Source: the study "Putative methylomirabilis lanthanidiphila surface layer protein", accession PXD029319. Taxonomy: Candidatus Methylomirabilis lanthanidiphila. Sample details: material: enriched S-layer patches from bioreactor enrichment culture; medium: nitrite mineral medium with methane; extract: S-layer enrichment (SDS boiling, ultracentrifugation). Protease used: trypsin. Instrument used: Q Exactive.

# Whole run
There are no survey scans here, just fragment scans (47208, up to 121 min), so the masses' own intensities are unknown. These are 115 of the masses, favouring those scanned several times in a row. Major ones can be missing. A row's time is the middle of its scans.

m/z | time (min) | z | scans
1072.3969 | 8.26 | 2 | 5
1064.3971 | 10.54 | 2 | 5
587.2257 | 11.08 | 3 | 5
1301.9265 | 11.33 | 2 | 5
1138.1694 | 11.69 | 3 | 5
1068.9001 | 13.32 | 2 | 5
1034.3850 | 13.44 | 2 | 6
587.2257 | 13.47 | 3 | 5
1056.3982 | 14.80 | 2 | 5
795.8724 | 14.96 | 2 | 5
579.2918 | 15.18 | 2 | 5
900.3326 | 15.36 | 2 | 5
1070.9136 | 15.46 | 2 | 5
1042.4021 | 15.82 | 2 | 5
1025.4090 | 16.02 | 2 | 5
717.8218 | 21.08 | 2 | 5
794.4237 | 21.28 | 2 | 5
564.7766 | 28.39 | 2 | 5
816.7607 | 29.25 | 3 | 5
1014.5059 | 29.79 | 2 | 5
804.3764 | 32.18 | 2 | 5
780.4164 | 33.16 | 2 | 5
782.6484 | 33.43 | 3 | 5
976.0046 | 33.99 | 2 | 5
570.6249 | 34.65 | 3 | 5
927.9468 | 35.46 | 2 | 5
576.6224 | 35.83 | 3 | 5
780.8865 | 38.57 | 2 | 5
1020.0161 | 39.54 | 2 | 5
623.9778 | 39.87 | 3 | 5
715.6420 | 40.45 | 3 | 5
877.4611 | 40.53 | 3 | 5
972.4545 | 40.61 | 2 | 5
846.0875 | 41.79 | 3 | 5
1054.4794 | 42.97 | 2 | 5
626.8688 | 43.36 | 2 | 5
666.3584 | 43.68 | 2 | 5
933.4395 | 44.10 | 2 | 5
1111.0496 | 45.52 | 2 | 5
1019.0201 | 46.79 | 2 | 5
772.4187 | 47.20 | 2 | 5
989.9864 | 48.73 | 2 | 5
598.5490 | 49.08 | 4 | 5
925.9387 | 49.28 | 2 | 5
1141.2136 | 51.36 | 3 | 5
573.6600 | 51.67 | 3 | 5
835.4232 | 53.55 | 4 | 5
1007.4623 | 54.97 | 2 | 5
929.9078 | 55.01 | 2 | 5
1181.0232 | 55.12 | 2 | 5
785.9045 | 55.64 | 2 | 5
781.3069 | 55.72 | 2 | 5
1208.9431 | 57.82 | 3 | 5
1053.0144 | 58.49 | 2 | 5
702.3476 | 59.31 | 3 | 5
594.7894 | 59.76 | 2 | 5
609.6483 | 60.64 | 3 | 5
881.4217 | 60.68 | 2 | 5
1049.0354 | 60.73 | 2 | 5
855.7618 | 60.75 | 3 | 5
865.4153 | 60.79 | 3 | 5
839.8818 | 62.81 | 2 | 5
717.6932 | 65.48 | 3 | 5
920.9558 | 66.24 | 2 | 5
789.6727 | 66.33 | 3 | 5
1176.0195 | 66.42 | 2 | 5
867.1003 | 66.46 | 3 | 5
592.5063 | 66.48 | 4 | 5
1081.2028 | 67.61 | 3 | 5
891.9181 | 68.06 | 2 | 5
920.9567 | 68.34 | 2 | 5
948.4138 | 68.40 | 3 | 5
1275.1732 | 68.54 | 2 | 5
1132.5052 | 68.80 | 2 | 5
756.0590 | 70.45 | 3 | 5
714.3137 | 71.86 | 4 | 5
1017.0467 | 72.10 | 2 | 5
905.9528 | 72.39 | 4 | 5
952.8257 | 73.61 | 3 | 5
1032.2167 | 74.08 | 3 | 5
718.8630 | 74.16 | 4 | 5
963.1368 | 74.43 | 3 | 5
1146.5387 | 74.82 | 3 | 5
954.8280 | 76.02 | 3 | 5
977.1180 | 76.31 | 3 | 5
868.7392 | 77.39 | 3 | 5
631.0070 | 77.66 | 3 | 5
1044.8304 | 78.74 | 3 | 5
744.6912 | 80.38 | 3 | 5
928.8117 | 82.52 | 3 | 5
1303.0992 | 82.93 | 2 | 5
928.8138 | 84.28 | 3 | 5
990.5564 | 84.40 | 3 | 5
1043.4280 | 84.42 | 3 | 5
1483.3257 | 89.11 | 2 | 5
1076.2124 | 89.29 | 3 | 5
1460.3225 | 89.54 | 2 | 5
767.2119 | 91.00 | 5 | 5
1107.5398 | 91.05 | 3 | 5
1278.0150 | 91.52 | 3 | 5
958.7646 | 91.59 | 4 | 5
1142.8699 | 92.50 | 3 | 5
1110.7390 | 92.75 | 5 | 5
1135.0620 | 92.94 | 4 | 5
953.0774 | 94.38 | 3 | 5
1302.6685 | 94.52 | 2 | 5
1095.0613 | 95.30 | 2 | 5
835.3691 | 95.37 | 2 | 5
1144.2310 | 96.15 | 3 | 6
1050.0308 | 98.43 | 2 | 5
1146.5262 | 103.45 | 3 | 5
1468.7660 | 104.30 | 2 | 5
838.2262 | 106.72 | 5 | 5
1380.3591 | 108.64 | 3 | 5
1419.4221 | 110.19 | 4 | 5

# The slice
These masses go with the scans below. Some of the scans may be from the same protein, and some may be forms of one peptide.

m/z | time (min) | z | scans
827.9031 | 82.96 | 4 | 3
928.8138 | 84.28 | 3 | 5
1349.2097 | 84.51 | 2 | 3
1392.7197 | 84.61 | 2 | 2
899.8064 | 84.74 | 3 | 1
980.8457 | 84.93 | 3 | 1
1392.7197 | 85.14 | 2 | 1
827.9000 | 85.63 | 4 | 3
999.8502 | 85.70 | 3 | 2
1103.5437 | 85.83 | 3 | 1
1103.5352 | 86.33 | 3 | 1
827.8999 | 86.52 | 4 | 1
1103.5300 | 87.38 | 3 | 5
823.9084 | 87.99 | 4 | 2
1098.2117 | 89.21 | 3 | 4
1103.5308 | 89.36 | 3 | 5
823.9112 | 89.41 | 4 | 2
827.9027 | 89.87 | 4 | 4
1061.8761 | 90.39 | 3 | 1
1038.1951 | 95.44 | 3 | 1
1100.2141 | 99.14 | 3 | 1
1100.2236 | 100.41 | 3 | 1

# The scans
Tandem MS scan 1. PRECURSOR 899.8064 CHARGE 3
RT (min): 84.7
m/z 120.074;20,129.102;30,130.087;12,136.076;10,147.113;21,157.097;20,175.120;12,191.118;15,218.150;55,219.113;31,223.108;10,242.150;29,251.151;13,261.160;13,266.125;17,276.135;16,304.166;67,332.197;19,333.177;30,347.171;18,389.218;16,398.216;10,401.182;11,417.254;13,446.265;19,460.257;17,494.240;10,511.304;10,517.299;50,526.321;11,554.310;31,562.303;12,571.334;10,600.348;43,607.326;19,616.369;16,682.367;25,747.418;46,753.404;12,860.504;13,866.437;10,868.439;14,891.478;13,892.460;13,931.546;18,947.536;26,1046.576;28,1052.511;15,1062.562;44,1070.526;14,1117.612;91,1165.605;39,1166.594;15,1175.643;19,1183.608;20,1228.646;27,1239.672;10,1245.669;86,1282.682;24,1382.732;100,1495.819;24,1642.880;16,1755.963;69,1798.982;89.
Peak assignments: 175.12 [y1+ +R] | 600.35 [y6+] | 747.42 [y7+ +F] | 860.50 [y8+ +L] | 947.54 [y9+ +S] | 1062.56 [y10+ +D] | 1175.64 [y11+ +I]
Candidate sequences:
1. ATTTANPGDPLQANVAIDSLFPAASVR - 0.90
From: IPTL-CTERM protein sorting domain-containing protein (MELA_00855, A0A564ZIL9)

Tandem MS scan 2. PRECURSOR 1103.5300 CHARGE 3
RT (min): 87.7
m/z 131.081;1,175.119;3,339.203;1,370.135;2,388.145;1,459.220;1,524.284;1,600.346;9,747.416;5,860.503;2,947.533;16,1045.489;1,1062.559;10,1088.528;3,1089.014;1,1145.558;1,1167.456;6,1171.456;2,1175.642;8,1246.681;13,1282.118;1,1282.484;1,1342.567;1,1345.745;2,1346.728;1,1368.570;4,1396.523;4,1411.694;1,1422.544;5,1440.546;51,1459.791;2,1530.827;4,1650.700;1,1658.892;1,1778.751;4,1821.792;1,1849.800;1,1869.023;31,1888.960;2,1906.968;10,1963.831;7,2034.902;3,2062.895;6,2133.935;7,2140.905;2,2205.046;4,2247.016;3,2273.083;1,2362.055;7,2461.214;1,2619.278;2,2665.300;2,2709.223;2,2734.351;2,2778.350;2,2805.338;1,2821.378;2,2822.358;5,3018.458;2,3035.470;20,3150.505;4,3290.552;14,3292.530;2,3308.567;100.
Compared with scan 1, the neutral mass is about 611.17 Da heavier. Recurring here: scan 1's y1+, y6+, y7+, y8+, y9+, y10+ and y11+.
Peak assignments: 175.12 [y1+ +R] | 600.35 [y6+] | 747.42 [y7+ +F] | 860.50 [y8+ +L] | 947.53 [y9+ +S] | 1062.56 [y10+ +D] | 1175.64 [y11+ +I] | 1246.68 [y12+ +A] | 1345.75 [y13+ +V] | 1459.79 [y14+ +N] | 1530.83 [y15+ +A] | 1658.89 [y16+ +Q] | 1869.02 [y18+ +PL] | 1088.53 [y21++ +PGD(ca)] | 1145.56 [y22++ +N] | 1282.12 [y25++ +TTA] | 2822.36 [y28+ +SAT] | 1411.69 [y28++] | 3035.47 [y31+ +GGV] | 3150.51 [y32+ +D] | 388.15 [b5+] | 1440.55 [b16+] | 1650.70 [b18+ +PL] | 1778.75 [b19+ +Q] | 1849.80 [b20+ +A] | 1963.83 [b21+ +N] | 2062.90 [b22+ +V] | 2133.94 [b23+ +A] | 2247.02 [b24+ +I] | 2362.06 [b25+ +D] | 2709.22 [b28+ +SLF] | 2273.08 [y22-NH3+] | 2805.34 [y28-NH3+] | 3018.46 [y31-NH3+] | 370.14 [b5-H2O+] | 1422.54 [b16-H2O+] | 131.08 [a2+] | 1821.79 [a20+] | 2034.90 [a22+] | 3308.57 [prec+] | 339.20 [internal-PLQ] | 524.28 [internal-PLQAN]
Candidate sequences:
1. SADGGVSATTTANPGDPLQANVAIDSLFPAASVR, carrying a calcium ion in place of two protons (+37.947 Da) at an undetermined site - 0.90
From: IPTL-CTERM protein sorting domain-containing protein (MELA_00855, A0A564ZIL9)

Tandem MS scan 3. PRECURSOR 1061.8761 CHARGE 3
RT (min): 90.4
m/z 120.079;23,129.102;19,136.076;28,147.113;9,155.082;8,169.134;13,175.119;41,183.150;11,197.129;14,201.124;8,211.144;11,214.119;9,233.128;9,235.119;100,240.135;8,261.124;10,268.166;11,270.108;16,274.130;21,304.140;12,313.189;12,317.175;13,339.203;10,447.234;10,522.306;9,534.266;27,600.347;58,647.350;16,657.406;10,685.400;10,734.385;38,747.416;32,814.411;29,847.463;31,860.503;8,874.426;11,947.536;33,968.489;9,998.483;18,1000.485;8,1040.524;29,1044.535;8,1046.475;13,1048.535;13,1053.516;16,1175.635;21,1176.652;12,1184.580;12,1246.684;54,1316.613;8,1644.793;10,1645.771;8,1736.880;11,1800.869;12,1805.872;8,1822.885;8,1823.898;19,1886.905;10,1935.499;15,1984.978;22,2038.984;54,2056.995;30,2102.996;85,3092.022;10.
Against scan 1, the neutral mass is about 486.21 Da heavier. The peaks in common include scan 1's y1+, y6+, y7+, y8+, y9+ and y11+.
Peak assignments: 175.12 [y1+ +R] | 600.35 [y6+] | 747.42 [y7+ +F] | 860.50 [y8+ +L] | 947.54 [y9+ +S] | 1175.64 [y11+ +ID] | 1246.68 [y12+ +A] | 1046.48 [b12+] | 214.12 [internal-GGV] | 240.14 [internal-PAA] | 270.11 [internal-PGD] | 313.19 [internal-LQA] | 339.20 [internal-PLQ] | 120.08 [F immonium]
Candidate sequences:
1. ADGGVSATTTANPGDPLQANVAIDSLFPAASVR - 0.90
From: IPTL-CTERM protein sorting domain-containing protein (MELA_00855, A0A564ZIL9)

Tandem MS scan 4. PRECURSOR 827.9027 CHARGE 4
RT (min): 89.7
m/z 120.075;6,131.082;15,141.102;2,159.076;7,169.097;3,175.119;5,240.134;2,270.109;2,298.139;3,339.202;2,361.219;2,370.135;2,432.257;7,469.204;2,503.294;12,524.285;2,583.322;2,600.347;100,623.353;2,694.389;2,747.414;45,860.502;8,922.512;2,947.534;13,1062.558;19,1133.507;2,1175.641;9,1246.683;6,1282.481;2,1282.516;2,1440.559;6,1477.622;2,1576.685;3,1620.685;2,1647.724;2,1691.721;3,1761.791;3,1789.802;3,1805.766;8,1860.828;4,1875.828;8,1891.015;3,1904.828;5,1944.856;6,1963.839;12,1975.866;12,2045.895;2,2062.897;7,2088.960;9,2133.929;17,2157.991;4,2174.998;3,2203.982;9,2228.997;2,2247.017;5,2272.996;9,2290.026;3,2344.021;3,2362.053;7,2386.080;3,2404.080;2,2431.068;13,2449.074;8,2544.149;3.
Peak assignments: 175.12 [y1+ +R] | 361.22 [y3+ +SV] | 432.26 [y4+ +A] | 503.29 [y5+ +A] | 600.35 [y6+ +P] | 747.41 [y7+ +F] | 860.50 [y8+ +L] | 947.53 [y9+ +S] | 1062.56 [y10+ +D] | 1175.64 [y11+ +I] | 1246.68 [y12+ +A] | 159.08 [b2+ +SA] | 1133.51 [b13+] | 1440.56 [b16+ +PGD(k)] | 1963.84 [b21+] | 2062.90 [b22+ +V] | 2133.93 [b23+ +A] | 2247.02 [b24+ +I] | 2362.05 [b25+ +D] | 2449.07 [b26+ +S] | 583.32 [y6-NH3+] | 370.14 [b5-H2O+] | 469.20 [b6-H2O+] | 2045.90 [b22-NH3+] | 2431.07 [b26-H2O+] | 2544.15 [b27-H2O+] | 131.08 [a2+] | 141.10 [internal-PA-CO] | 169.10 [internal-PA] | 240.13 [internal-PAA] | 339.20 [internal-PLQ] | 524.29 [internal-PLQAN] | 623.35 [internal-PLQANV]
Candidate sequences:
1. SADGGVSATTTANPGDPLQANVAIDSLFPAASVR with a potassium ion in place of a proton (+37.956 Da); the site is not settled - 0.40
2. something unlisted - 0.60
From: IPTL-CTERM protein sorting domain-containing protein (MELA_00855, A0A564ZIL9), if the peptide is right

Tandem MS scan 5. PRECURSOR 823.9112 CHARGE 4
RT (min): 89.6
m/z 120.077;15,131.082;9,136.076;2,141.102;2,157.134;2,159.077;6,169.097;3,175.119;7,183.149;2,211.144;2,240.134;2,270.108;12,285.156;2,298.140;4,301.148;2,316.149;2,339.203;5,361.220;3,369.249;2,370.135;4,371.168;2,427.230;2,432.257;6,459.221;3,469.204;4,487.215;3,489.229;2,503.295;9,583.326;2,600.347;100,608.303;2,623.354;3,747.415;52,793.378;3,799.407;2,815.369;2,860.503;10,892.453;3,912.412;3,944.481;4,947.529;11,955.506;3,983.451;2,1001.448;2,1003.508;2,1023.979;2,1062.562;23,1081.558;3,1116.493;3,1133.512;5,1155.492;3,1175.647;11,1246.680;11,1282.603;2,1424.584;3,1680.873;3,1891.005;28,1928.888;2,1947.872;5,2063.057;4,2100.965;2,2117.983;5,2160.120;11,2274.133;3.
Against scan 2, the neutral mass is about 15.95 Da lighter. The peaks in common include that scan's y1+, y6+, y7+, y8+, y9+, y10+, y11+ and y12+. Moved by the same mass: that scan's b16+ to 1424.58, b21+ to 1947.87, b23+ to 2117.98.
Peak assignments: 175.12 [y1+ +R] | 361.22 [y3+ +SV] | 432.26 [y4+ +A] | 503.30 [y5+ +A] | 600.35 [y6+ +P] | 747.42 [y7+ +F] | 860.50 [y8+ +L] | 947.53 [y9+ +S] | 1062.56 [y10+ +D] | 1175.65 [y11+ +I] | 1246.68 [y12+ +A] | 2063.06 [y20+] | 2160.12 [y21+ +P] | 2274.13 [y22+ +N] | 159.08 [b2+ +SA] | 487.22 [b6+] | 1133.51 [b13+] | 1424.58 [b16+ +PGD(na)] | 1947.87 [b21+] | 2117.98 [b23+ +VA] | 583.33 [y6-NH3+] | 370.14 [b5-H2O+] | 469.20 [b6-H2O+] | 1001.45 [b12-H2O+] | 1116.49 [b13-NH3+] | 2100.97 [b23-NH3+] | 131.08 [a2+] | 459.22 [a6+] | 141.10 [internal-PA-CO] | 169.10 [internal-PA] | 183.15 [internal-PL-CO] | 211.14 [internal-PL] | 240.13 [internal-PAA] | 285.16 [internal-ANV] | 298.14 [internal-IDS-H2O] | 316.15 [internal-IDS] | 339.20 [internal-PLQ] | 427.23 [internal-LQAN] | 623.35 [internal-PLQANV]
Candidate sequences:
1. SADGGVSATTTANPGDPLQANVAIDSLFPAASVR with a sodium ion in place of a proton (+21.982 Da); the site is not settled - 0.90
From: IPTL-CTERM protein sorting domain-containing protein (MELA_00855, A0A564ZIL9)

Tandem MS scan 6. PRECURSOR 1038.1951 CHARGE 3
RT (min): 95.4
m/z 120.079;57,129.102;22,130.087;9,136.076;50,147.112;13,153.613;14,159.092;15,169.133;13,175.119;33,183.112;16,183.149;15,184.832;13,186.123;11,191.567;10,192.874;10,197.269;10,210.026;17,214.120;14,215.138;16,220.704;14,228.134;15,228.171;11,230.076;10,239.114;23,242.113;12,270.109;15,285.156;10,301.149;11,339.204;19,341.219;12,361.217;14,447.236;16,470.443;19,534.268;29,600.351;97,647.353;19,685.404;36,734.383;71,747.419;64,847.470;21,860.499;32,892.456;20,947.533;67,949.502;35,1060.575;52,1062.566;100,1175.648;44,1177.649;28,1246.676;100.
Compared with scan 3, this peptide measures about 71.04 Da lighter. Shared peaks include scan 3's y1+, y6+, y7+, y8+, y9+, y11+ and y12+.
Peak assignments: 175.12 [y1+ +R] | 361.22 [y3+ +SV] | 600.35 [y6+ +PAA] | 747.42 [y7+ +F] | 860.50 [y8+ +L] | 947.53 [y9+ +S] | 1062.57 [y10+ +D] | 1175.65 [y11+ +I] | 1246.68 [y12+ +A] | 230.08 [b3+ +DGG] | 1060.58 [y21-H2O++] | 186.12 [internal-NV-CO] | 214.12 [internal-NV] | 270.11 [internal-PGD] | 285.16 [internal-ANV] | 301.15 [internal-GGVS] | 339.20 [internal-PLQ] | 120.08 [F immonium]
Candidate sequences:
1. DGGVSATTTANPGDPLQANVAIDSLFPAASVR - 0.90
From: IPTL-CTERM protein sorting domain-containing protein (MELA_00855, A0A564ZIL9)

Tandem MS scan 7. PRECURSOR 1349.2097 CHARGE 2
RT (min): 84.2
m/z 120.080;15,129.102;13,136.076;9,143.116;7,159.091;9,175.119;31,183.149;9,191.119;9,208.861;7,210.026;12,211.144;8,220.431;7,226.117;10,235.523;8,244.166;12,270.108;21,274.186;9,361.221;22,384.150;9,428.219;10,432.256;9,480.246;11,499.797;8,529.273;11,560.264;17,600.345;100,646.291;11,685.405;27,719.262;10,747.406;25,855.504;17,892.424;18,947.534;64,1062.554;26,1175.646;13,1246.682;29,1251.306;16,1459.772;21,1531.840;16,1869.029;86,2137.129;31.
The same neutral mass as scan 1, in a different charge state. Recurring here: that scan's y1+, y6+, y7+, y9+, y10+ and y11+.
Peak assignments: 175.12 [y1+ +R] | 274.19 [y2+ +V] | 361.22 [y3+ +S] | 432.26 [y4+ +A] | 600.35 [y6+ +PA] | 747.41 [y7+ +F] | 947.53 [y9+ +SL] | 1062.55 [y10+ +D] | 1175.65 [y11+ +I] | 1246.68 [y12+ +A] | 1459.77 [y14+ +NV] | 1869.03 [y18+] | 560.26 [b6+] | 428.22 [b5-H2O+] | 183.15 [internal-PL-CO] | 211.14 [internal-PL] | 270.11 [internal-PGD] | 384.15 [internal-NPGD] | 480.25 [internal-PGDPL] | 120.08 [F immonium]
Candidate sequences:
1. ATTTANPGDPLQANVAIDSLFPAASVR - 0.99
From: IPTL-CTERM protein sorting domain-containing protein (MELA_00855, A0A564ZIL9)

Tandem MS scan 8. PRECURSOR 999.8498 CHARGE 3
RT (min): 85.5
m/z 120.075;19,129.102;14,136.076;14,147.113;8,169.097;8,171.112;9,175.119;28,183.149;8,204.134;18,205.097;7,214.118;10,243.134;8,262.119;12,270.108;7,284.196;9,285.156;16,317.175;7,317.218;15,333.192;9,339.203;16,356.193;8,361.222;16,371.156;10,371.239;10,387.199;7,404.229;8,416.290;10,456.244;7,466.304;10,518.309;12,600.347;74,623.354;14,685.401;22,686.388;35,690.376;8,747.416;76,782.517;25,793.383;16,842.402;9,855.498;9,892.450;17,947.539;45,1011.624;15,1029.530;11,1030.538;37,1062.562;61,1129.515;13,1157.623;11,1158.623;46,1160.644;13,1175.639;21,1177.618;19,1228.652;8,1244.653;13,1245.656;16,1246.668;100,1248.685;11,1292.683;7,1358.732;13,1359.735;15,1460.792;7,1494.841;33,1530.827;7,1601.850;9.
Relative to scan 6, this peptide measures about 115.04 Da lighter. Shared peaks include that scan's y1+, y3+, y6+, y7+, y9+, y10+, y11+ and y12+.
Peak assignments: 175.12 [y1+ +R] | 361.22 [y3+ +SV] | 600.35 [y6+ +PAA] | 747.42 [y7+ +F] | 947.54 [y9+ +SL] | 1062.56 [y10+ +D] | 1175.64 [y11+ +I] | 1246.67 [y12+ +A] | 1530.83 [y15+ +ANV] | 214.12 [b3+ +GGV] | 1129.52 [b13+] | 1157.62 [y11-H2O+] | 1158.62 [y11-NH3+] | 842.40 [b10-H2O+] | 169.10 [internal-PA] | 171.11 [internal-VA] | 270.11 [internal-PGD] | 284.20 [internal-VAI] | 285.16 [internal-ANV] | 339.20 [internal-PLQ] | 356.19 [internal-ANVA] | 623.35 [internal-PLQANV]
Candidate sequences:
1. GGVSATTTANPGDPLQANVAIDSLFPAASVR - 0.90
From: IPTL-CTERM protein sorting domain-containing protein (MELA_00855, A0A564ZIL9)

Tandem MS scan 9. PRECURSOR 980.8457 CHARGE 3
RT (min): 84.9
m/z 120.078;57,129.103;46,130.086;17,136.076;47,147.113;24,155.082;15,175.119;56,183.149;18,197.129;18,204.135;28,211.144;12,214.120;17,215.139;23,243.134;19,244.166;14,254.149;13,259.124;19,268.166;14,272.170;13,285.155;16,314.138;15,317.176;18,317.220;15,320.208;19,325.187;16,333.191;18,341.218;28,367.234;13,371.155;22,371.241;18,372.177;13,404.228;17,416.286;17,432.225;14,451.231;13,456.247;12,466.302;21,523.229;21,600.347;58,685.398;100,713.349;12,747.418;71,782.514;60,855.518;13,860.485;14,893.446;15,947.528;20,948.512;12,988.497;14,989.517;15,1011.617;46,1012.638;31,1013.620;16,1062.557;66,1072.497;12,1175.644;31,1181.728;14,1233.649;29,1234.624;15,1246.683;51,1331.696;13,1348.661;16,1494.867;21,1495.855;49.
Compared with scan 8, this peptide measures about 57.01 Da lighter. Shared peaks include scan 8's y1+, y6+, y7+, y9+, y10+, y11+ and y12+. Shifted by that mass: scan 8's b13+ to 1072.50 (b12+ here).
Peak assignments: 175.12 [y1+ +R] | 600.35 [y6+] | 747.42 [y7+ +F] | 947.53 [y9+ +SL] | 1062.56 [y10+ +D] | 1175.64 [y11+ +I] | 1246.68 [y12+ +A] | 1072.50 [b12+] | 129.10 [a2+] | 285.16 [internal-ANV]
Candidate sequences:
1. GVSATTTANPGDPLQANVAIDSLFPAASVR - 0.90
From: IPTL-CTERM protein sorting domain-containing protein (MELA_00855, A0A564ZIL9)

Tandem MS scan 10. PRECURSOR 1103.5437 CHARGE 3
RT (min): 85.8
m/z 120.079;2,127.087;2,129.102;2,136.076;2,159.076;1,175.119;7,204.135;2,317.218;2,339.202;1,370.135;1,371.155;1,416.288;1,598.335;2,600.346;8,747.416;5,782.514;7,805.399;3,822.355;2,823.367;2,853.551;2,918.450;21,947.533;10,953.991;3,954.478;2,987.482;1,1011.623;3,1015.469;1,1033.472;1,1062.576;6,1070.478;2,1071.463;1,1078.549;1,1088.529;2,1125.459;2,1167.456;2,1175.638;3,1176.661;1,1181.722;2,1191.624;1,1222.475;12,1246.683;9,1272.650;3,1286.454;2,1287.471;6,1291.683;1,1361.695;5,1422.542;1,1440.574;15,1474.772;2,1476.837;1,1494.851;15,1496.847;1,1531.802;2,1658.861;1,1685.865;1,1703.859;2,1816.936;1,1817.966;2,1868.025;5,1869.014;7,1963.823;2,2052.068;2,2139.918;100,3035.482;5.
Peak assignments: 175.12 [y1+ +R] | 600.35 [y6+] | 747.42 [y7+ +F] | 947.53 [y9+ +SL] | 1062.58 [y10+ +D] | 1175.64 [y11+ +I] | 1246.68 [y12+ +A] | 1658.86 [y16+] | 1869.01 [y18+ +PL] | 1088.53 [y21++ +PGD(k)] | 3035.48 [y31+] | 159.08 [b2+ +SA] | 1440.57 [b16+] | 1963.82 [b21+] | 370.14 [b5-H2O+] | 1422.54 [b16-H2O+] | 339.20 [internal-PLQ] | 120.08 [F immonium]
Candidate sequences:
1. SADGGVSATTTANPGDPLQANVAIDSLFPAASVR and a potassium ion in place of a proton (+37.956 Da), position not fixed by the fragments - 0.40
2. something unlisted - 0.60
From: IPTL-CTERM protein sorting domain-containing protein (MELA_00855, A0A564ZIL9), if the peptide is right

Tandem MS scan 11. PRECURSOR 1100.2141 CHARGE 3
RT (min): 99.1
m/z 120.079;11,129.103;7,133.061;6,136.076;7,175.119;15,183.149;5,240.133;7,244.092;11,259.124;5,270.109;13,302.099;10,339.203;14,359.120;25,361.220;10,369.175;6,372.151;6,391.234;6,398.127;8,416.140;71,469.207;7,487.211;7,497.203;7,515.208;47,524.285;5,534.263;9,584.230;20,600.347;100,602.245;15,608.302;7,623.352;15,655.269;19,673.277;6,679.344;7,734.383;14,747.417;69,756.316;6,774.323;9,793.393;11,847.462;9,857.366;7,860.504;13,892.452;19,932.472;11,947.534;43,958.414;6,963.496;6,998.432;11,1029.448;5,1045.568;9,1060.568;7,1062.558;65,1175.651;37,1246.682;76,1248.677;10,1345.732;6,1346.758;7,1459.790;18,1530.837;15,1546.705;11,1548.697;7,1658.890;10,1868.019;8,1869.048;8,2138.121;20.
Relative to scan 5, the neutral mass is about 6.00 Da heavier. Shared peaks include scan 5's y3+, y6+, y7+, y8+, y9+, y10+, y11+ and y12+.
Peak assignments: 175.12 [y1+ +R] | 361.22 [y3+ +SV] | 600.35 [y6+ +PAA] | 747.42 [y7+ +F] | 860.50 [y8+ +L] | 947.53 [y9+ +S] | 1062.56 [y10+ +D] | 1175.65 [y11+ +I] | 1246.68 [y12+ +A] | 1345.73 [y13+ +V] | 1459.79 [y14+ +N] | 1530.84 [y15+ +A] | 1658.89 [y16+ +Q] | 1869.05 [y18+ +PL] | 2138.12 [y21+ +PGD] | 302.10 [b3+ +(fo)-SAD] | 359.12 [b4+ +G] | 416.14 [b5+ +G] | 515.21 [b6+ +V] | 602.25 [b7+ +S] | 673.28 [b8+ +A] | 774.32 [b9+ +T] | 1060.57 [y21-H2O++] | 398.13 [b5-H2O+] | 497.20 [b6-H2O+] | 584.23 [b7-H2O+] | 655.27 [b8-H2O+] | 756.32 [b9-H2O+] | 857.37 [b10-H2O+] | 958.41 [b11-H2O+] | 1029.45 [b12-H2O+] | 240.13 [internal-PAA] | 244.09 [internal-ADG] | 270.11 [internal-PGD] | 339.20 [internal-PLQ] | 524.29 [internal-PLQAN] | 608.30 [internal-PGDPLQ] | 623.35 [internal-PLQANV] | 120.08 [F immonium]
Candidate sequences:
1. (fo)-SADGGVSATTTANPGDPLQANVAIDSLFPAASVR - 0.85
2. S(fo)ADGGVSATTTANPGDPLQANVAIDSLFPAASVR - 0.05
The fragments leave the site open.
From: IPTL-CTERM protein sorting domain-containing protein (MELA_00855, A0A564ZIL9)

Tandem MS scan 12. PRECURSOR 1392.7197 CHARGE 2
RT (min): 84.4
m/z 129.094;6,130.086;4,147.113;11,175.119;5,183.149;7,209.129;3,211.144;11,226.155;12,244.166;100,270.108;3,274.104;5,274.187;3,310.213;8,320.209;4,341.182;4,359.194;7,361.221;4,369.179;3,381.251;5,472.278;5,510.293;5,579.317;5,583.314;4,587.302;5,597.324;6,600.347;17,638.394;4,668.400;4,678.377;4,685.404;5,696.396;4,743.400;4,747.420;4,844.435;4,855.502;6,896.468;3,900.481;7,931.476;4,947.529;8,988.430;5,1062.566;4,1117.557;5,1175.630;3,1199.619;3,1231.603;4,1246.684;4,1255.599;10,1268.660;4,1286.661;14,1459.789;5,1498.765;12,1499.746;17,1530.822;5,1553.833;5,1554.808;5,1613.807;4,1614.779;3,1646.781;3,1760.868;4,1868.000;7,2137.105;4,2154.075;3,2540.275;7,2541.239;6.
Compared with scan 7, this peptide measures about 87.02 Da heavier. Recurring here: that scan's y3+, y6+, y7+, y9+, y10+, y11+, y12+ and y14+.
Peak assignments: 175.12 [y1+ +R] | 274.19 [y2+ +V] | 361.22 [y3+ +S] | 600.35 [y6+ +PAA] | 747.42 [y7+ +F] | 947.53 [y9+ +SL] | 1062.57 [y10+ +D] | 1175.63 [y11+ +I] | 1246.68 [y12+ +A] | 1459.79 [y14+ +NV] | 1530.82 [y15+ +A] | 583.31 [y6-NH3+]
Candidate sequences:
1. SATTTANPGDPLQANVAIDSLFPAASVR - 0.90
From: IPTL-CTERM protein sorting domain-containing protein (MELA_00855, A0A564ZIL9)

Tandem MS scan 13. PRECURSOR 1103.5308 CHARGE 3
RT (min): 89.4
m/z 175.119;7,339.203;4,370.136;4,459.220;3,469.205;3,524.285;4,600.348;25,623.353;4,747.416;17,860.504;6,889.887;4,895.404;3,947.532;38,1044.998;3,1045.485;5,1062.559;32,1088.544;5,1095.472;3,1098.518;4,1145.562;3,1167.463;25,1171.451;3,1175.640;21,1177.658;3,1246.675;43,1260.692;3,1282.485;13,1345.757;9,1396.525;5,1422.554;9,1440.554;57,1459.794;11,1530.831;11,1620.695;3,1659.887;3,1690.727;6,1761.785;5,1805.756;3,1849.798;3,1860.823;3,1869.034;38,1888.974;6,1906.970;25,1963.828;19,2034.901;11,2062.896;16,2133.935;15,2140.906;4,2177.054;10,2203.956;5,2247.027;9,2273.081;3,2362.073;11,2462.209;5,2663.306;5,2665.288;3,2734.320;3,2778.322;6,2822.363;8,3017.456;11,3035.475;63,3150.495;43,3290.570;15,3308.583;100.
Same precursor as scan 2, but 2 min later. Shared peaks include scan 2's y14+, y15+, y18+, y21++, y22++, y28+, y31+ and y32+.
Peak assignments: 175.12 [y1+ +R] | 600.35 [y6+] | 747.42 [y7+ +F] | 860.50 [y8+ +L] | 947.53 [y9+ +S] | 1062.56 [y10+ +D] | 1175.64 [y11+ +I] | 1246.68 [y12+ +A] | 1345.76 [y13+ +V] | 1459.79 [y14+ +N] | 1530.83 [y15+ +A] | 1869.03 [y18+ +PLQ] | 1088.54 [y21++ +PGD(ca)] | 1145.56 [y22++ +N] | 2462.21 [y24+ +TA] | 2822.36 [y28+] | 3035.48 [y31+ +GGV] | 3150.50 [y32+ +D] | 1440.55 [b16+] | 1849.80 [b20+] | 1963.83 [b21+ +N] | 2062.90 [b22+ +V] | 2133.94 [b23+ +A] | 2247.03 [b24+ +I] | 2362.07 [b25+ +D] | 2273.08 [y22-NH3+] | 3017.46 [y31-H2O+] | 370.14 [b5-H2O+] | 469.21 [b6-H2O+] | 1422.55 [b16-H2O+] | 2034.90 [a22+] | 3308.58 [prec+] | 339.20 [internal-PLQ] | 524.29 [internal-PLQAN] | 623.35 [internal-PLQANV]
Candidate sequences:
1. SADGGVSATTTANPGDPLQANVAIDSLFPAASVR with a calcium ion in place of two protons (+37.947 Da) (unlocalised) - 0.90
From: IPTL-CTERM protein sorting domain-containing protein (MELA_00855, A0A564ZIL9)

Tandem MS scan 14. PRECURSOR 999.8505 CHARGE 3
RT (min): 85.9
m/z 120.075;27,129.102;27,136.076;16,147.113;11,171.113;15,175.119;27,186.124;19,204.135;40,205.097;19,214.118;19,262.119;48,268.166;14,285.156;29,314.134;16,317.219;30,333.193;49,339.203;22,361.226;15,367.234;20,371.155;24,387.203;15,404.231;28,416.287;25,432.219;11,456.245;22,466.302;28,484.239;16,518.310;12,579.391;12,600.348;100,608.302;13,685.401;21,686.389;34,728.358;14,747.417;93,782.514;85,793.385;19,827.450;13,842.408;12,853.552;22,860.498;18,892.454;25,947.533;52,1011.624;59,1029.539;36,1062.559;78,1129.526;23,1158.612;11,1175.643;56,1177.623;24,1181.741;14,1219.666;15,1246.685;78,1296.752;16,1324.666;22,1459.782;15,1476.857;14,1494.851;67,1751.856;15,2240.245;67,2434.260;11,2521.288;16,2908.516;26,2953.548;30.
The same precursor as scan 8 and at about the same time. The peaks in common include scan 8's b3+, y1+, y6+, y7+, y9+, y10+, y11+ and y12+.
Peak assignments: 175.12 [y1+ +R] | 600.35 [y6+] | 747.42 [y7+ +F] | 860.50 [y8+ +L] | 947.53 [y9+ +S] | 1062.56 [y10+ +D] | 1175.64 [y11+ +I] | 1246.69 [y12+ +A] | 1459.78 [y14+ +NV] | 214.12 [b3+ +GGV] | 1751.86 [b19+] | 1158.61 [y11-NH3+] | 728.36 [b9-H2O+] | 842.41 [b10-H2O+] | 186.12 [a3+] | 285.16 [internal-ANV] | 339.20 [internal-PLQ] | 387.20 [internal-FPAA] | 608.30 [internal-PGDPLQ]
Candidate sequences:
1. GGVSATTTANPGDPLQANVAIDSLFPAASVR - 0.90
From: IPTL-CTERM protein sorting domain-containing protein (MELA_00855, A0A564ZIL9)

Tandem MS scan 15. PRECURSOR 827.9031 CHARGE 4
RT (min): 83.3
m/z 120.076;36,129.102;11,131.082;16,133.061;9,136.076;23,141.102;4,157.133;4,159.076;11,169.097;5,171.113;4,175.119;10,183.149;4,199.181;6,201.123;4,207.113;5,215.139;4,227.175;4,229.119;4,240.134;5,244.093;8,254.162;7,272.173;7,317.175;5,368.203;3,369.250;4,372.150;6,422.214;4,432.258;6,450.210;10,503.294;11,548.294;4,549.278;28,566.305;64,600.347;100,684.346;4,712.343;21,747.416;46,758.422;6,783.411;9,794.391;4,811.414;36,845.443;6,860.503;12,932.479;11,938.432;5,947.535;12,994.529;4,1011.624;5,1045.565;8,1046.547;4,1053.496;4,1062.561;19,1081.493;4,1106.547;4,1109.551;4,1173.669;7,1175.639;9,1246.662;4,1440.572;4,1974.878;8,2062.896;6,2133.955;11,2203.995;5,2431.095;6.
Peak assignments: 175.12 [y1+ +R] | 432.26 [y4+ +ASV] | 503.29 [y5+ +A] | 600.35 [y6+ +P] | 747.42 [y7+ +F] | 860.50 [y8+ +L] | 947.54 [y9+ +S] | 1062.56 [y10+ +D] | 1175.64 [y11+ +I] | 1246.66 [y12+ +A] | 159.08 [b2+ +SA] | 1440.57 [b16+] | 2062.90 [b22+] | 2133.96 [b23+ +A] | 2431.10 [b26-H2O+] | 131.08 [a2+] | 240.13 [internal-PAA] | 244.09 [internal-ADG]
Candidate sequences:
1. SADGGVSATTTANPGDPLQANVAIDSLFPAASVR + a potassium ion in place of a proton (+37.956 Da) (site open) - 0.40
2. something unlisted - 0.60
From: IPTL-CTERM protein sorting domain-containing protein (MELA_00855, A0A564ZIL9), if the peptide is right

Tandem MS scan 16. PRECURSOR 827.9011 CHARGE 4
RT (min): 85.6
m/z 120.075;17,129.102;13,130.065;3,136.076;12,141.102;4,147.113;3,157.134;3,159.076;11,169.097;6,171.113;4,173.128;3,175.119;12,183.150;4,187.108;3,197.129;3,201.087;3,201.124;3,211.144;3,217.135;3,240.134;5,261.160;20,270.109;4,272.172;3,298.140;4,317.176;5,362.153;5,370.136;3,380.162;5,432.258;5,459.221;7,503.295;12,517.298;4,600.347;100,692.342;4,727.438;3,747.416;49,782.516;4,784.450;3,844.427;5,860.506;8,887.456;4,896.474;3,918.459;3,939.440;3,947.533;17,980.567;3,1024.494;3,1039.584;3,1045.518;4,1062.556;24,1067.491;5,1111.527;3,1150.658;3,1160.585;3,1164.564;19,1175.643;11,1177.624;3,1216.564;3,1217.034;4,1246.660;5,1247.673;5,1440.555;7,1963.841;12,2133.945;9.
Peak assignments: 175.12 [y1+ +R] | 432.26 [y4+ +ASV] | 503.30 [y5+ +A] | 600.35 [y6+ +P] | 747.42 [y7+ +F] | 860.51 [y8+ +L] | 947.53 [y9+ +S] | 1062.56 [y10+ +D] | 1175.64 [y11+ +I] | 159.08 [b2+ +SA] | 1440.56 [b16+] | 1963.84 [b21+] | 2133.95 [b23+ +VA] | 370.14 [b5-H2O+] | 141.10 [internal-PA-CO] | 169.10 [internal-PA] | 171.11 [internal-VA] | 173.13 [internal-SL-CO] | 183.15 [internal-PL-CO] | 187.11 [internal-VS] | 201.12 [internal-SL] | 211.14 [internal-PL] | 240.13 [internal-PAA] | 261.16 [internal-LF]
Candidate sequences:
1. SADGGVSATTTANPGDPLQANVAIDSLFPAASVR, carrying a calcium ion in place of two protons (+37.947 Da) at an undetermined site - 0.40
2. something unlisted - 0.60
From: IPTL-CTERM protein sorting domain-containing protein (MELA_00855, A0A564ZIL9), if the peptide is right

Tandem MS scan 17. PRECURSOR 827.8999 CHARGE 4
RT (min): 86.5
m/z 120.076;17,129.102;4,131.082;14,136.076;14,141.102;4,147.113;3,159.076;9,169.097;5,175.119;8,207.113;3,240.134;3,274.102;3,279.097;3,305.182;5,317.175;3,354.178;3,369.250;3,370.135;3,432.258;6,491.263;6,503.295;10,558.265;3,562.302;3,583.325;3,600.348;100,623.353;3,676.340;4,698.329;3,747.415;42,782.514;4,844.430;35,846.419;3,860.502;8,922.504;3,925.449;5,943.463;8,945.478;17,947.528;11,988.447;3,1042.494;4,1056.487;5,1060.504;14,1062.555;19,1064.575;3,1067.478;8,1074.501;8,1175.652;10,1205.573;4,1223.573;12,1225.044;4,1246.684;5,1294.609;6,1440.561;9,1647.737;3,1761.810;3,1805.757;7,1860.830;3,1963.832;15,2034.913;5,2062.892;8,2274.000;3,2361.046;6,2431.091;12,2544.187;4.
Peak assignments: 175.12 [y1+ +R] | 432.26 [y4+ +ASV] | 503.30 [y5+ +A] | 600.35 [y6+ +P] | 747.42 [y7+ +F] | 860.50 [y8+ +L] | 947.53 [y9+ +S] | 1062.56 [y10+ +D] | 1175.65 [y11+ +I] | 1246.68 [y12+ +A] | 159.08 [b2+ +SA] | 274.10 [b3+ +D] | 1440.56 [b16+] | 1963.83 [b21+] | 2062.89 [b22+ +V] | 583.33 [y6-NH3+] | 370.14 [b5-H2O+] | 2431.09 [b26-H2O+] | 2544.19 [b27-H2O+] | 131.08 [a2+] | 2034.91 [a22+] | 141.10 [internal-PA-CO] | 169.10 [internal-PA] | 240.13 [internal-PAA] | 623.35 [internal-PLQANV]
Candidate sequences:
1. SADGGVSATTTANPGDPLQANVAIDSLFPAASVR + a calcium ion in place of two protons (+37.947 Da) (site open) - 0.40
2. something unlisted - 0.60
From: IPTL-CTERM protein sorting domain-containing protein (MELA_00855, A0A564ZIL9), if the peptide is right

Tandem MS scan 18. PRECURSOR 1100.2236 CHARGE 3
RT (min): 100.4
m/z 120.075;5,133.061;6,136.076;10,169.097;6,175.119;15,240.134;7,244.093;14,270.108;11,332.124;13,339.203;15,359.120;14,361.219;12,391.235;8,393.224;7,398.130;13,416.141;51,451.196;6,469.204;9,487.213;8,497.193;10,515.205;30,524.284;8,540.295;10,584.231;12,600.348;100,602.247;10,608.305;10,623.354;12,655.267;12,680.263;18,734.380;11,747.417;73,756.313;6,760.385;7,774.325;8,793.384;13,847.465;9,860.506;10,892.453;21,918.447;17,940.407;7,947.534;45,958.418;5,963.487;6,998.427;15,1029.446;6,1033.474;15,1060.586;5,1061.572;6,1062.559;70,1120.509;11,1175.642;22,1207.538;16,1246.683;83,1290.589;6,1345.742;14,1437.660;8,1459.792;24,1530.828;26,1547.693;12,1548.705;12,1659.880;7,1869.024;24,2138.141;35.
The same precursor as scan 11. Recurring here: that scan's y10+, y11+, y12+, y13+, y14+, y15+, y18+ and y21+.
Peak assignments: 175.12 [y1+ +R] | 361.22 [y3+ +SV] | 600.35 [y6+ +PAA] | 747.42 [y7+ +F] | 860.51 [y8+ +L] | 947.53 [y9+ +S] | 1062.56 [y10+ +D] | 1175.64 [y11+ +I] | 1246.68 [y12+ +A] | 1345.74 [y13+ +V] | 1459.79 [y14+ +N] | 1530.83 [y15+ +A] | 1869.02 [y18+ +PLQ] | 2138.14 [y21+ +PGD] | 359.12 [b4+] | 416.14 [b5+ +G] | 515.21 [b6+ +V] | 602.25 [b7+ +S] | 774.33 [b9+ +AT] | 398.13 [b5-H2O+] | 584.23 [b7-H2O+] | 655.27 [b8-H2O+] | 756.31 [b9-H2O+] | 958.42 [b11-H2O+] | 1029.45 [b12-H2O+] | 487.21 [a6+] | 169.10 [internal-PA] | 240.13 [internal-PAA] | 244.09 [internal-ADG] | 270.11 [internal-PGD] | 339.20 [internal-PLQ] | 524.28 [internal-PLQAN] | 608.31 [internal-PGDPLQ] | 623.35 [internal-PLQANV]
Candidate sequences:
1. (fo)-SADGGVSATTTANPGDPLQANVAIDSLFPAASVR - 0.60
2. S(fo)ADGGVSATTTANPGDPLQANVAIDSLFPAASVR - 0.25
3. something unlisted - 0.15
The fragments leave the site open.
From: IPTL-CTERM protein sorting domain-containing protein (MELA_00855, A0A564ZIL9)

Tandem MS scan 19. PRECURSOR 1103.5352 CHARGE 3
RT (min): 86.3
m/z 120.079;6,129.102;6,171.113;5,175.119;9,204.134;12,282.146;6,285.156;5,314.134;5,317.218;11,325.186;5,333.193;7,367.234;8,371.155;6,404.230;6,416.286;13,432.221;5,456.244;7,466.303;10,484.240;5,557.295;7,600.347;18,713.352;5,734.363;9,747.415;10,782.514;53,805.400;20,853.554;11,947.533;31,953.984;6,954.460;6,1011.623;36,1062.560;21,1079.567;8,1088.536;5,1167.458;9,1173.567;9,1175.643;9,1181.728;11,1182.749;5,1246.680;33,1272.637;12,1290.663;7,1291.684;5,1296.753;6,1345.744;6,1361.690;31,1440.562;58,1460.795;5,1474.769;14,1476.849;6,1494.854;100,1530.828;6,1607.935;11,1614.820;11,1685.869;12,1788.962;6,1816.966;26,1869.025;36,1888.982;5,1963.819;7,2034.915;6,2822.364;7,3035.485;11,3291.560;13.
Peak assignments: 175.12 [y1+ +R] | 600.35 [y6+] | 747.42 [y7+ +F] | 947.53 [y9+ +SL] | 1062.56 [y10+ +D] | 1175.64 [y11+ +I] | 1246.68 [y12+ +A] | 1345.74 [y13+ +V] | 1530.83 [y15+ +AN] | 1869.03 [y18+ +PLQ] | 1088.54 [y21++ +PGD(k)] | 2822.36 [y28+] | 3035.49 [y31+ +GGV] | 1440.56 [b16+] | 285.16 [internal-ANV] | 120.08 [F immonium]
Candidate sequences:
1. SADGGVSATTTANPGDPLQANVAIDSLFPAASVR with a potassium ion in place of a proton (+37.956 Da); the site is not settled - 0.40
2. something unlisted - 0.60
From: IPTL-CTERM protein sorting domain-containing protein (MELA_00855, A0A564ZIL9), if the peptide is right

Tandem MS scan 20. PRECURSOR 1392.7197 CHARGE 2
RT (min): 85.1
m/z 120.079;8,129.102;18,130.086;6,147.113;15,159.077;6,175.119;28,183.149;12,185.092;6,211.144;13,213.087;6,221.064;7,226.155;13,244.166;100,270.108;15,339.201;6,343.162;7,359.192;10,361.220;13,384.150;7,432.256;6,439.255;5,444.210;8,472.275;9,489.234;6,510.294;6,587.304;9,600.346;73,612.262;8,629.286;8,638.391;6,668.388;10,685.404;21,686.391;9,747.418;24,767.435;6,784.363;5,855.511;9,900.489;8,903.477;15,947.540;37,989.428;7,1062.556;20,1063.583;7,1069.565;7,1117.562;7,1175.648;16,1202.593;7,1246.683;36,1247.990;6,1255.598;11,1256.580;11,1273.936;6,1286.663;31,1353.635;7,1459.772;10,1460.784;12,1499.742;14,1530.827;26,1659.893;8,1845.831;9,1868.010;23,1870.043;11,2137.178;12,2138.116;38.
The same precursor as scan 12. Shared peaks include that scan's y3+, y6+, y7+, y9+, y10+, y11+, y12+ and y15+.
Peak assignments: 175.12 [y1+ +R] | 361.22 [y3+ +SV] | 432.26 [y4+ +A] | 600.35 [y6+ +PA] | 747.42 [y7+ +F] | 947.54 [y9+ +SL] | 1062.56 [y10+ +D] | 1175.65 [y11+ +I] | 1246.68 [y12+ +A] | 1530.83 [y15+ +ANV] | 2138.12 [y21+] | 1069.57 [y21++] | 159.08 [b2+ +SA] | 343.16 [b4-H2O+] | 444.21 [b5-H2O+] | 629.29 [b7-H2O+] | 183.15 [internal-PL-CO] | 185.09 [internal-DP-CO] | 211.14 [internal-PL] | 213.09 [internal-DP] | 270.11 [internal-PGD] | 339.20 [internal-PLQ] | 384.15 [internal-NPGD] | 120.08 [F immonium]
Candidate sequences:
1. SATTTANPGDPLQANVAIDSLFPAASVR - 0.90
From: IPTL-CTERM protein sorting domain-containing protein (MELA_00855, A0A564ZIL9)

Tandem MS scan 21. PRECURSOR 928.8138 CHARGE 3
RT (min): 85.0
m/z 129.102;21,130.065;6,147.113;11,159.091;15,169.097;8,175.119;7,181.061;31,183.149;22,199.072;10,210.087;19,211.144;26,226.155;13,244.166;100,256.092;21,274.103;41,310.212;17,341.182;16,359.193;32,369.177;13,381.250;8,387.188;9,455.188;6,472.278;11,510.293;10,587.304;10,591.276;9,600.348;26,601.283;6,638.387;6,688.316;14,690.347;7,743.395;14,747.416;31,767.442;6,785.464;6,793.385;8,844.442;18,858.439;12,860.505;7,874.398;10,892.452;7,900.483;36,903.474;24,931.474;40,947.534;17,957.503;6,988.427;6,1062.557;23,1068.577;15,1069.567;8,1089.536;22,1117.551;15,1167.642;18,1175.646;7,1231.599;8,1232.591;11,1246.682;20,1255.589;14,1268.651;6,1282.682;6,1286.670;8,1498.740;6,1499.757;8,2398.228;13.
Same neutral mass as scan 12, at another charge. Recurring here: that scan's y1+, y6+, y7+, y9+, y10+, y11+ and y12+.
Peak assignments: 175.12 [y1+ +R] | 600.35 [y6+] | 747.42 [y7+ +F] | 860.51 [y8+ +L] | 947.53 [y9+ +S] | 1062.56 [y10+ +D] | 1175.65 [y11+ +I] | 1246.68 [y12+ +A] | 1069.57 [y21++]
Candidate sequences:
1. SATTTANPGDPLQANVAIDSLFPAASVR - 0.90
From: IPTL-CTERM protein sorting domain-containing protein (MELA_00855, A0A564ZIL9)

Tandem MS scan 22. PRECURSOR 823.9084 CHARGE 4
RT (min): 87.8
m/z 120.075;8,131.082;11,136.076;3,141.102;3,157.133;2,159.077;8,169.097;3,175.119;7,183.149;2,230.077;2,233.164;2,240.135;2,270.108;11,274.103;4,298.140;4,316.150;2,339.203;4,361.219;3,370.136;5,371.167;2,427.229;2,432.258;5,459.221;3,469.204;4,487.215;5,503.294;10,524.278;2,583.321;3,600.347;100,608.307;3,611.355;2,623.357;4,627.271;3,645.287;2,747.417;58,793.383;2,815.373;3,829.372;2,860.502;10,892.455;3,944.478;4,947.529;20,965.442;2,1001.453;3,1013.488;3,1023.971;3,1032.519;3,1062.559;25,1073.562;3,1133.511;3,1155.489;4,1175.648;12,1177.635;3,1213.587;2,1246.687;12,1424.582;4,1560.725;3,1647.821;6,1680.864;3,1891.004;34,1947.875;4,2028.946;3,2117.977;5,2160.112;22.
The same precursor as scan 5, but 2 min earlier. Shared peaks include that scan's y6+, y7+, y8+, y9+, y10+, y11+, y12+ and y21+.
Peak assignments: 175.12 [y1+ +R] | 361.22 [y3+ +SV] | 432.26 [y4+ +A] | 503.29 [y5+ +A] | 600.35 [y6+ +P] | 747.42 [y7+ +F] | 860.50 [y8+ +L] | 947.53 [y9+ +S] | 1062.56 [y10+ +D] | 1175.65 [y11+ +I] | 1246.69 [y12+ +A] | 2160.11 [y21+] | 159.08 [b2+ +SA] | 274.10 [b3+ +D] | 487.22 [b6+ +GGV] | 645.29 [b8+ +SA] | 1133.51 [b13+] | 1424.58 [b16+ +PGD(na)] | 1947.88 [b21+] | 2117.98 [b23+ +VA] | 583.32 [y6-NH3+] | 370.14 [b5-H2O+] | 469.20 [b6-H2O+] | 627.27 [b8-H2O+] | 829.37 [b10-H2O+] | 1001.45 [b12-H2O+] | 2028.95 [b22-H2O+] | 131.08 [a2+] | 459.22 [a6+] | 141.10 [internal-PA-CO] | 169.10 [internal-PA] | 230.08 [internal-DGG] | 240.14 [internal-PAA] | 298.14 [internal-IDS-H2O] | 316.15 [internal-IDS] | 339.20 [internal-PLQ] | 427.23 [internal-LQAN] | 623.36 [internal-PLQANV]
Candidate sequences:
1. SADGGVSATTTANPGDPLQANVAIDSLFPAASVR, carrying a sodium ion in place of a proton (+21.982 Da) at an undetermined site - 0.90
From: IPTL-CTERM protein sorting domain-containing protein (MELA_00855, A0A564ZIL9)

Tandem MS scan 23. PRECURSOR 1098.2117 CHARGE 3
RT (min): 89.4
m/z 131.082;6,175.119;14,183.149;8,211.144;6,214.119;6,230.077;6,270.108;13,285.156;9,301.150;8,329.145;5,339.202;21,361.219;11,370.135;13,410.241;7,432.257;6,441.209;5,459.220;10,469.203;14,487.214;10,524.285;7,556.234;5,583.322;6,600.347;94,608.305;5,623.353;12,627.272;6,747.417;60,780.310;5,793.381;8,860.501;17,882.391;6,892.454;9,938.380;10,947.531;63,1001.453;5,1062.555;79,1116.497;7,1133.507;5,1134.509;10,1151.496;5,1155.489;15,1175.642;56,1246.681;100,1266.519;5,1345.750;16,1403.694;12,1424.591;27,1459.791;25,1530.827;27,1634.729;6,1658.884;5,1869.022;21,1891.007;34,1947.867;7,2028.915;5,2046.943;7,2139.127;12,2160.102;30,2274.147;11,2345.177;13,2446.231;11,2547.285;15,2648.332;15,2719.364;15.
Same neutral mass as scan 5, at another charge and at about the same time. The peaks in common include that scan's y7+, y8+, y9+, y10+, y11+, y12+, y21+ and y22+.
Peak assignments: 175.12 [y1+ +R] | 361.22 [y3+ +SV] | 432.26 [y4+ +A] | 600.35 [y6+ +PA] | 747.42 [y7+ +F] | 860.50 [y8+ +L] | 947.53 [y9+ +S] | 1062.56 [y10+ +D] | 1175.64 [y11+ +I] | 1246.68 [y12+ +A] | 1345.75 [y13+ +V] | 1459.79 [y14+ +N] | 1530.83 [y15+ +A] | 1658.88 [y16+ +Q] | 1869.02 [y18+ +PL] | 2160.10 [y21+ +PGD(na)] | 2274.15 [y22+ +N] | 2345.18 [y23+ +A] | 2446.23 [y24+ +T] | 2547.29 [y25+ +T] | 2648.33 [y26+ +T] | 2719.36 [y27+ +A] | 1403.69 [y28++ +S] | 487.21 [b6+] | 1133.51 [b13+] | 1424.59 [b16+ +PGD(na)] | 1634.73 [b18+ +PL] | 1947.87 [b21+ +QAN] | 2046.94 [b22+ +V] | 583.32 [y6-NH3+] | 370.14 [b5-H2O+] | 469.20 [b6-H2O+] | 556.23 [b7-H2O+] | 627.27 [b8-H2O+] | 1001.45 [b12-H2O+] | 2028.92 [b22-H2O+] | 131.08 [a2+] | 459.22 [a6+] | 183.15 [internal-PL-CO] | 211.14 [internal-PL] | 214.12 [internal-NV] | 230.08 [internal-DGG] | 285.16 [internal-ANV] | 301.15 [internal-GGVS] | 329.15 [internal-DGGV] | 339.20 [internal-PLQ] | 410.24 [internal-PLQA] | 524.29 [internal-PLQAN] | 623.35 [internal-PLQANV]
Candidate sequences:
1. SADGGVSATTTANPGDPLQANVAIDSLFPAASVR plus a sodium ion in place of a proton (+21.982 Da), site not determined - 0.90
From: IPTL-CTERM protein sorting domain-containing protein (MELA_00855, A0A564ZIL9)

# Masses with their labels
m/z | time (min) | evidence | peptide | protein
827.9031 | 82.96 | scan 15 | SADGGVSATTTANPGDPLQANVAIDSLFPAASVR with a potassium ion in place of a proton (+37.956 Da); the site is not settled (only a guess) | IPTL-CTERM protein sorting domain-containing protein (A0A564ZIL9), if the peptide is right
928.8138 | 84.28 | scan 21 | SATTTANPGDPLQANVAIDSLFPAASVR | IPTL-CTERM protein sorting domain-containing protein (A0A564ZIL9)
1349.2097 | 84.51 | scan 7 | ATTTANPGDPLQANVAIDSLFPAASVR | IPTL-CTERM protein sorting domain-containing protein (A0A564ZIL9)
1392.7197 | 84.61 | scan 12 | SATTTANPGDPLQANVAIDSLFPAASVR | IPTL-CTERM protein sorting domain-containing protein (A0A564ZIL9)
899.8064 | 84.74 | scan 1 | ATTTANPGDPLQANVAIDSLFPAASVR | IPTL-CTERM protein sorting domain-containing protein (A0A564ZIL9)
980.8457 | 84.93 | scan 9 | GVSATTTANPGDPLQANVAIDSLFPAASVR | IPTL-CTERM protein sorting domain-containing protein (A0A564ZIL9)
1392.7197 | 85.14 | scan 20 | SATTTANPGDPLQANVAIDSLFPAASVR | IPTL-CTERM protein sorting domain-containing protein (A0A564ZIL9)
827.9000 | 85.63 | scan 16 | SADGGVSATTTANPGDPLQANVAIDSLFPAASVR with a calcium ion in place of two protons (+37.947 Da) (unlocalised) (only a guess) | IPTL-CTERM protein sorting domain-containing protein (A0A564ZIL9), if the peptide is right
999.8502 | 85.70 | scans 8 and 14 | GGVSATTTANPGDPLQANVAIDSLFPAASVR | IPTL-CTERM protein sorting domain-containing protein (A0A564ZIL9)
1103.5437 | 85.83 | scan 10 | SADGGVSATTTANPGDPLQANVAIDSLFPAASVR, carrying a potassium ion in place of a proton (+37.956 Da) at an undetermined site (only a guess) | IPTL-CTERM protein sorting domain-containing protein (A0A564ZIL9), if the peptide is right
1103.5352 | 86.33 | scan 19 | SADGGVSATTTANPGDPLQANVAIDSLFPAASVR with a potassium ion in place of a proton (+37.956 Da) (unlocalised) (only a guess) | IPTL-CTERM protein sorting domain-containing protein (A0A564ZIL9), if the peptide is right
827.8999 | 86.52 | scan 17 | SADGGVSATTTANPGDPLQANVAIDSLFPAASVR, carrying a calcium ion in place of two protons (+37.947 Da) at an undetermined site (only a guess) | IPTL-CTERM protein sorting domain-containing protein (A0A564ZIL9), if the peptide is right
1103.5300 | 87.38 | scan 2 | SADGGVSATTTANPGDPLQANVAIDSLFPAASVR and a calcium ion in place of two protons (+37.947 Da), position not fixed by the fragments | IPTL-CTERM protein sorting domain-containing protein (A0A564ZIL9)
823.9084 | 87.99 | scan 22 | SADGGVSATTTANPGDPLQANVAIDSLFPAASVR and a sodium ion in place of a proton (+21.982 Da), position not fixed by the fragments | IPTL-CTERM protein sorting domain-containing protein (A0A564ZIL9)
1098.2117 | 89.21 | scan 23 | SADGGVSATTTANPGDPLQANVAIDSLFPAASVR and a sodium ion in place of a proton (+21.982 Da), position not fixed by the fragments | IPTL-CTERM protein sorting domain-containing protein (A0A564ZIL9)
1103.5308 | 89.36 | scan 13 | SADGGVSATTTANPGDPLQANVAIDSLFPAASVR and a calcium ion in place of two protons (+37.947 Da), position not fixed by the fragments | IPTL-CTERM protein sorting domain-containing protein (A0A564ZIL9)
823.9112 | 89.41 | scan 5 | SADGGVSATTTANPGDPLQANVAIDSLFPAASVR with a sodium ion in place of a proton (+21.982 Da); the site is not settled | IPTL-CTERM protein sorting domain-containing protein (A0A564ZIL9)
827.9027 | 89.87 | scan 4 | SADGGVSATTTANPGDPLQANVAIDSLFPAASVR with a potassium ion in place of a proton (+37.956 Da) (unlocalised) (only a guess) | IPTL-CTERM protein sorting domain-containing protein (A0A564ZIL9), if the peptide is right
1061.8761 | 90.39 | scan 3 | ADGGVSATTTANPGDPLQANVAIDSLFPAASVR | IPTL-CTERM protein sorting domain-containing protein (A0A564ZIL9)
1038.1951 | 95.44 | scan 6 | DGGVSATTTANPGDPLQANVAIDSLFPAASVR | IPTL-CTERM protein sorting domain-containing protein (A0A564ZIL9)
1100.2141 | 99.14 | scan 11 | (fo)-SADGGVSATTTANPGDPLQANVAIDSLFPAASVR (site uncertain) | IPTL-CTERM protein sorting domain-containing protein (A0A564ZIL9)
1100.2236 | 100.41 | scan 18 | (fo)-SADGGVSATTTANPGDPLQANVAIDSLFPAASVR (site uncertain) | IPTL-CTERM protein sorting domain-containing protein (A0A564ZIL9)

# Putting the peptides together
- Scans 1, 2, 3, 5, 6, 7, 8, 9, 11, 12, 13, 14, 18, 20, 21, 22 and 23: 7 peptides of IPTL-CTERM protein sorting domain-containing protein (MELA_00855, A0A564ZIL9). These scans cover residues 74-107 of its 316 residues. Scans 4, 10, 15, 16, 17 and 19 may belong here too.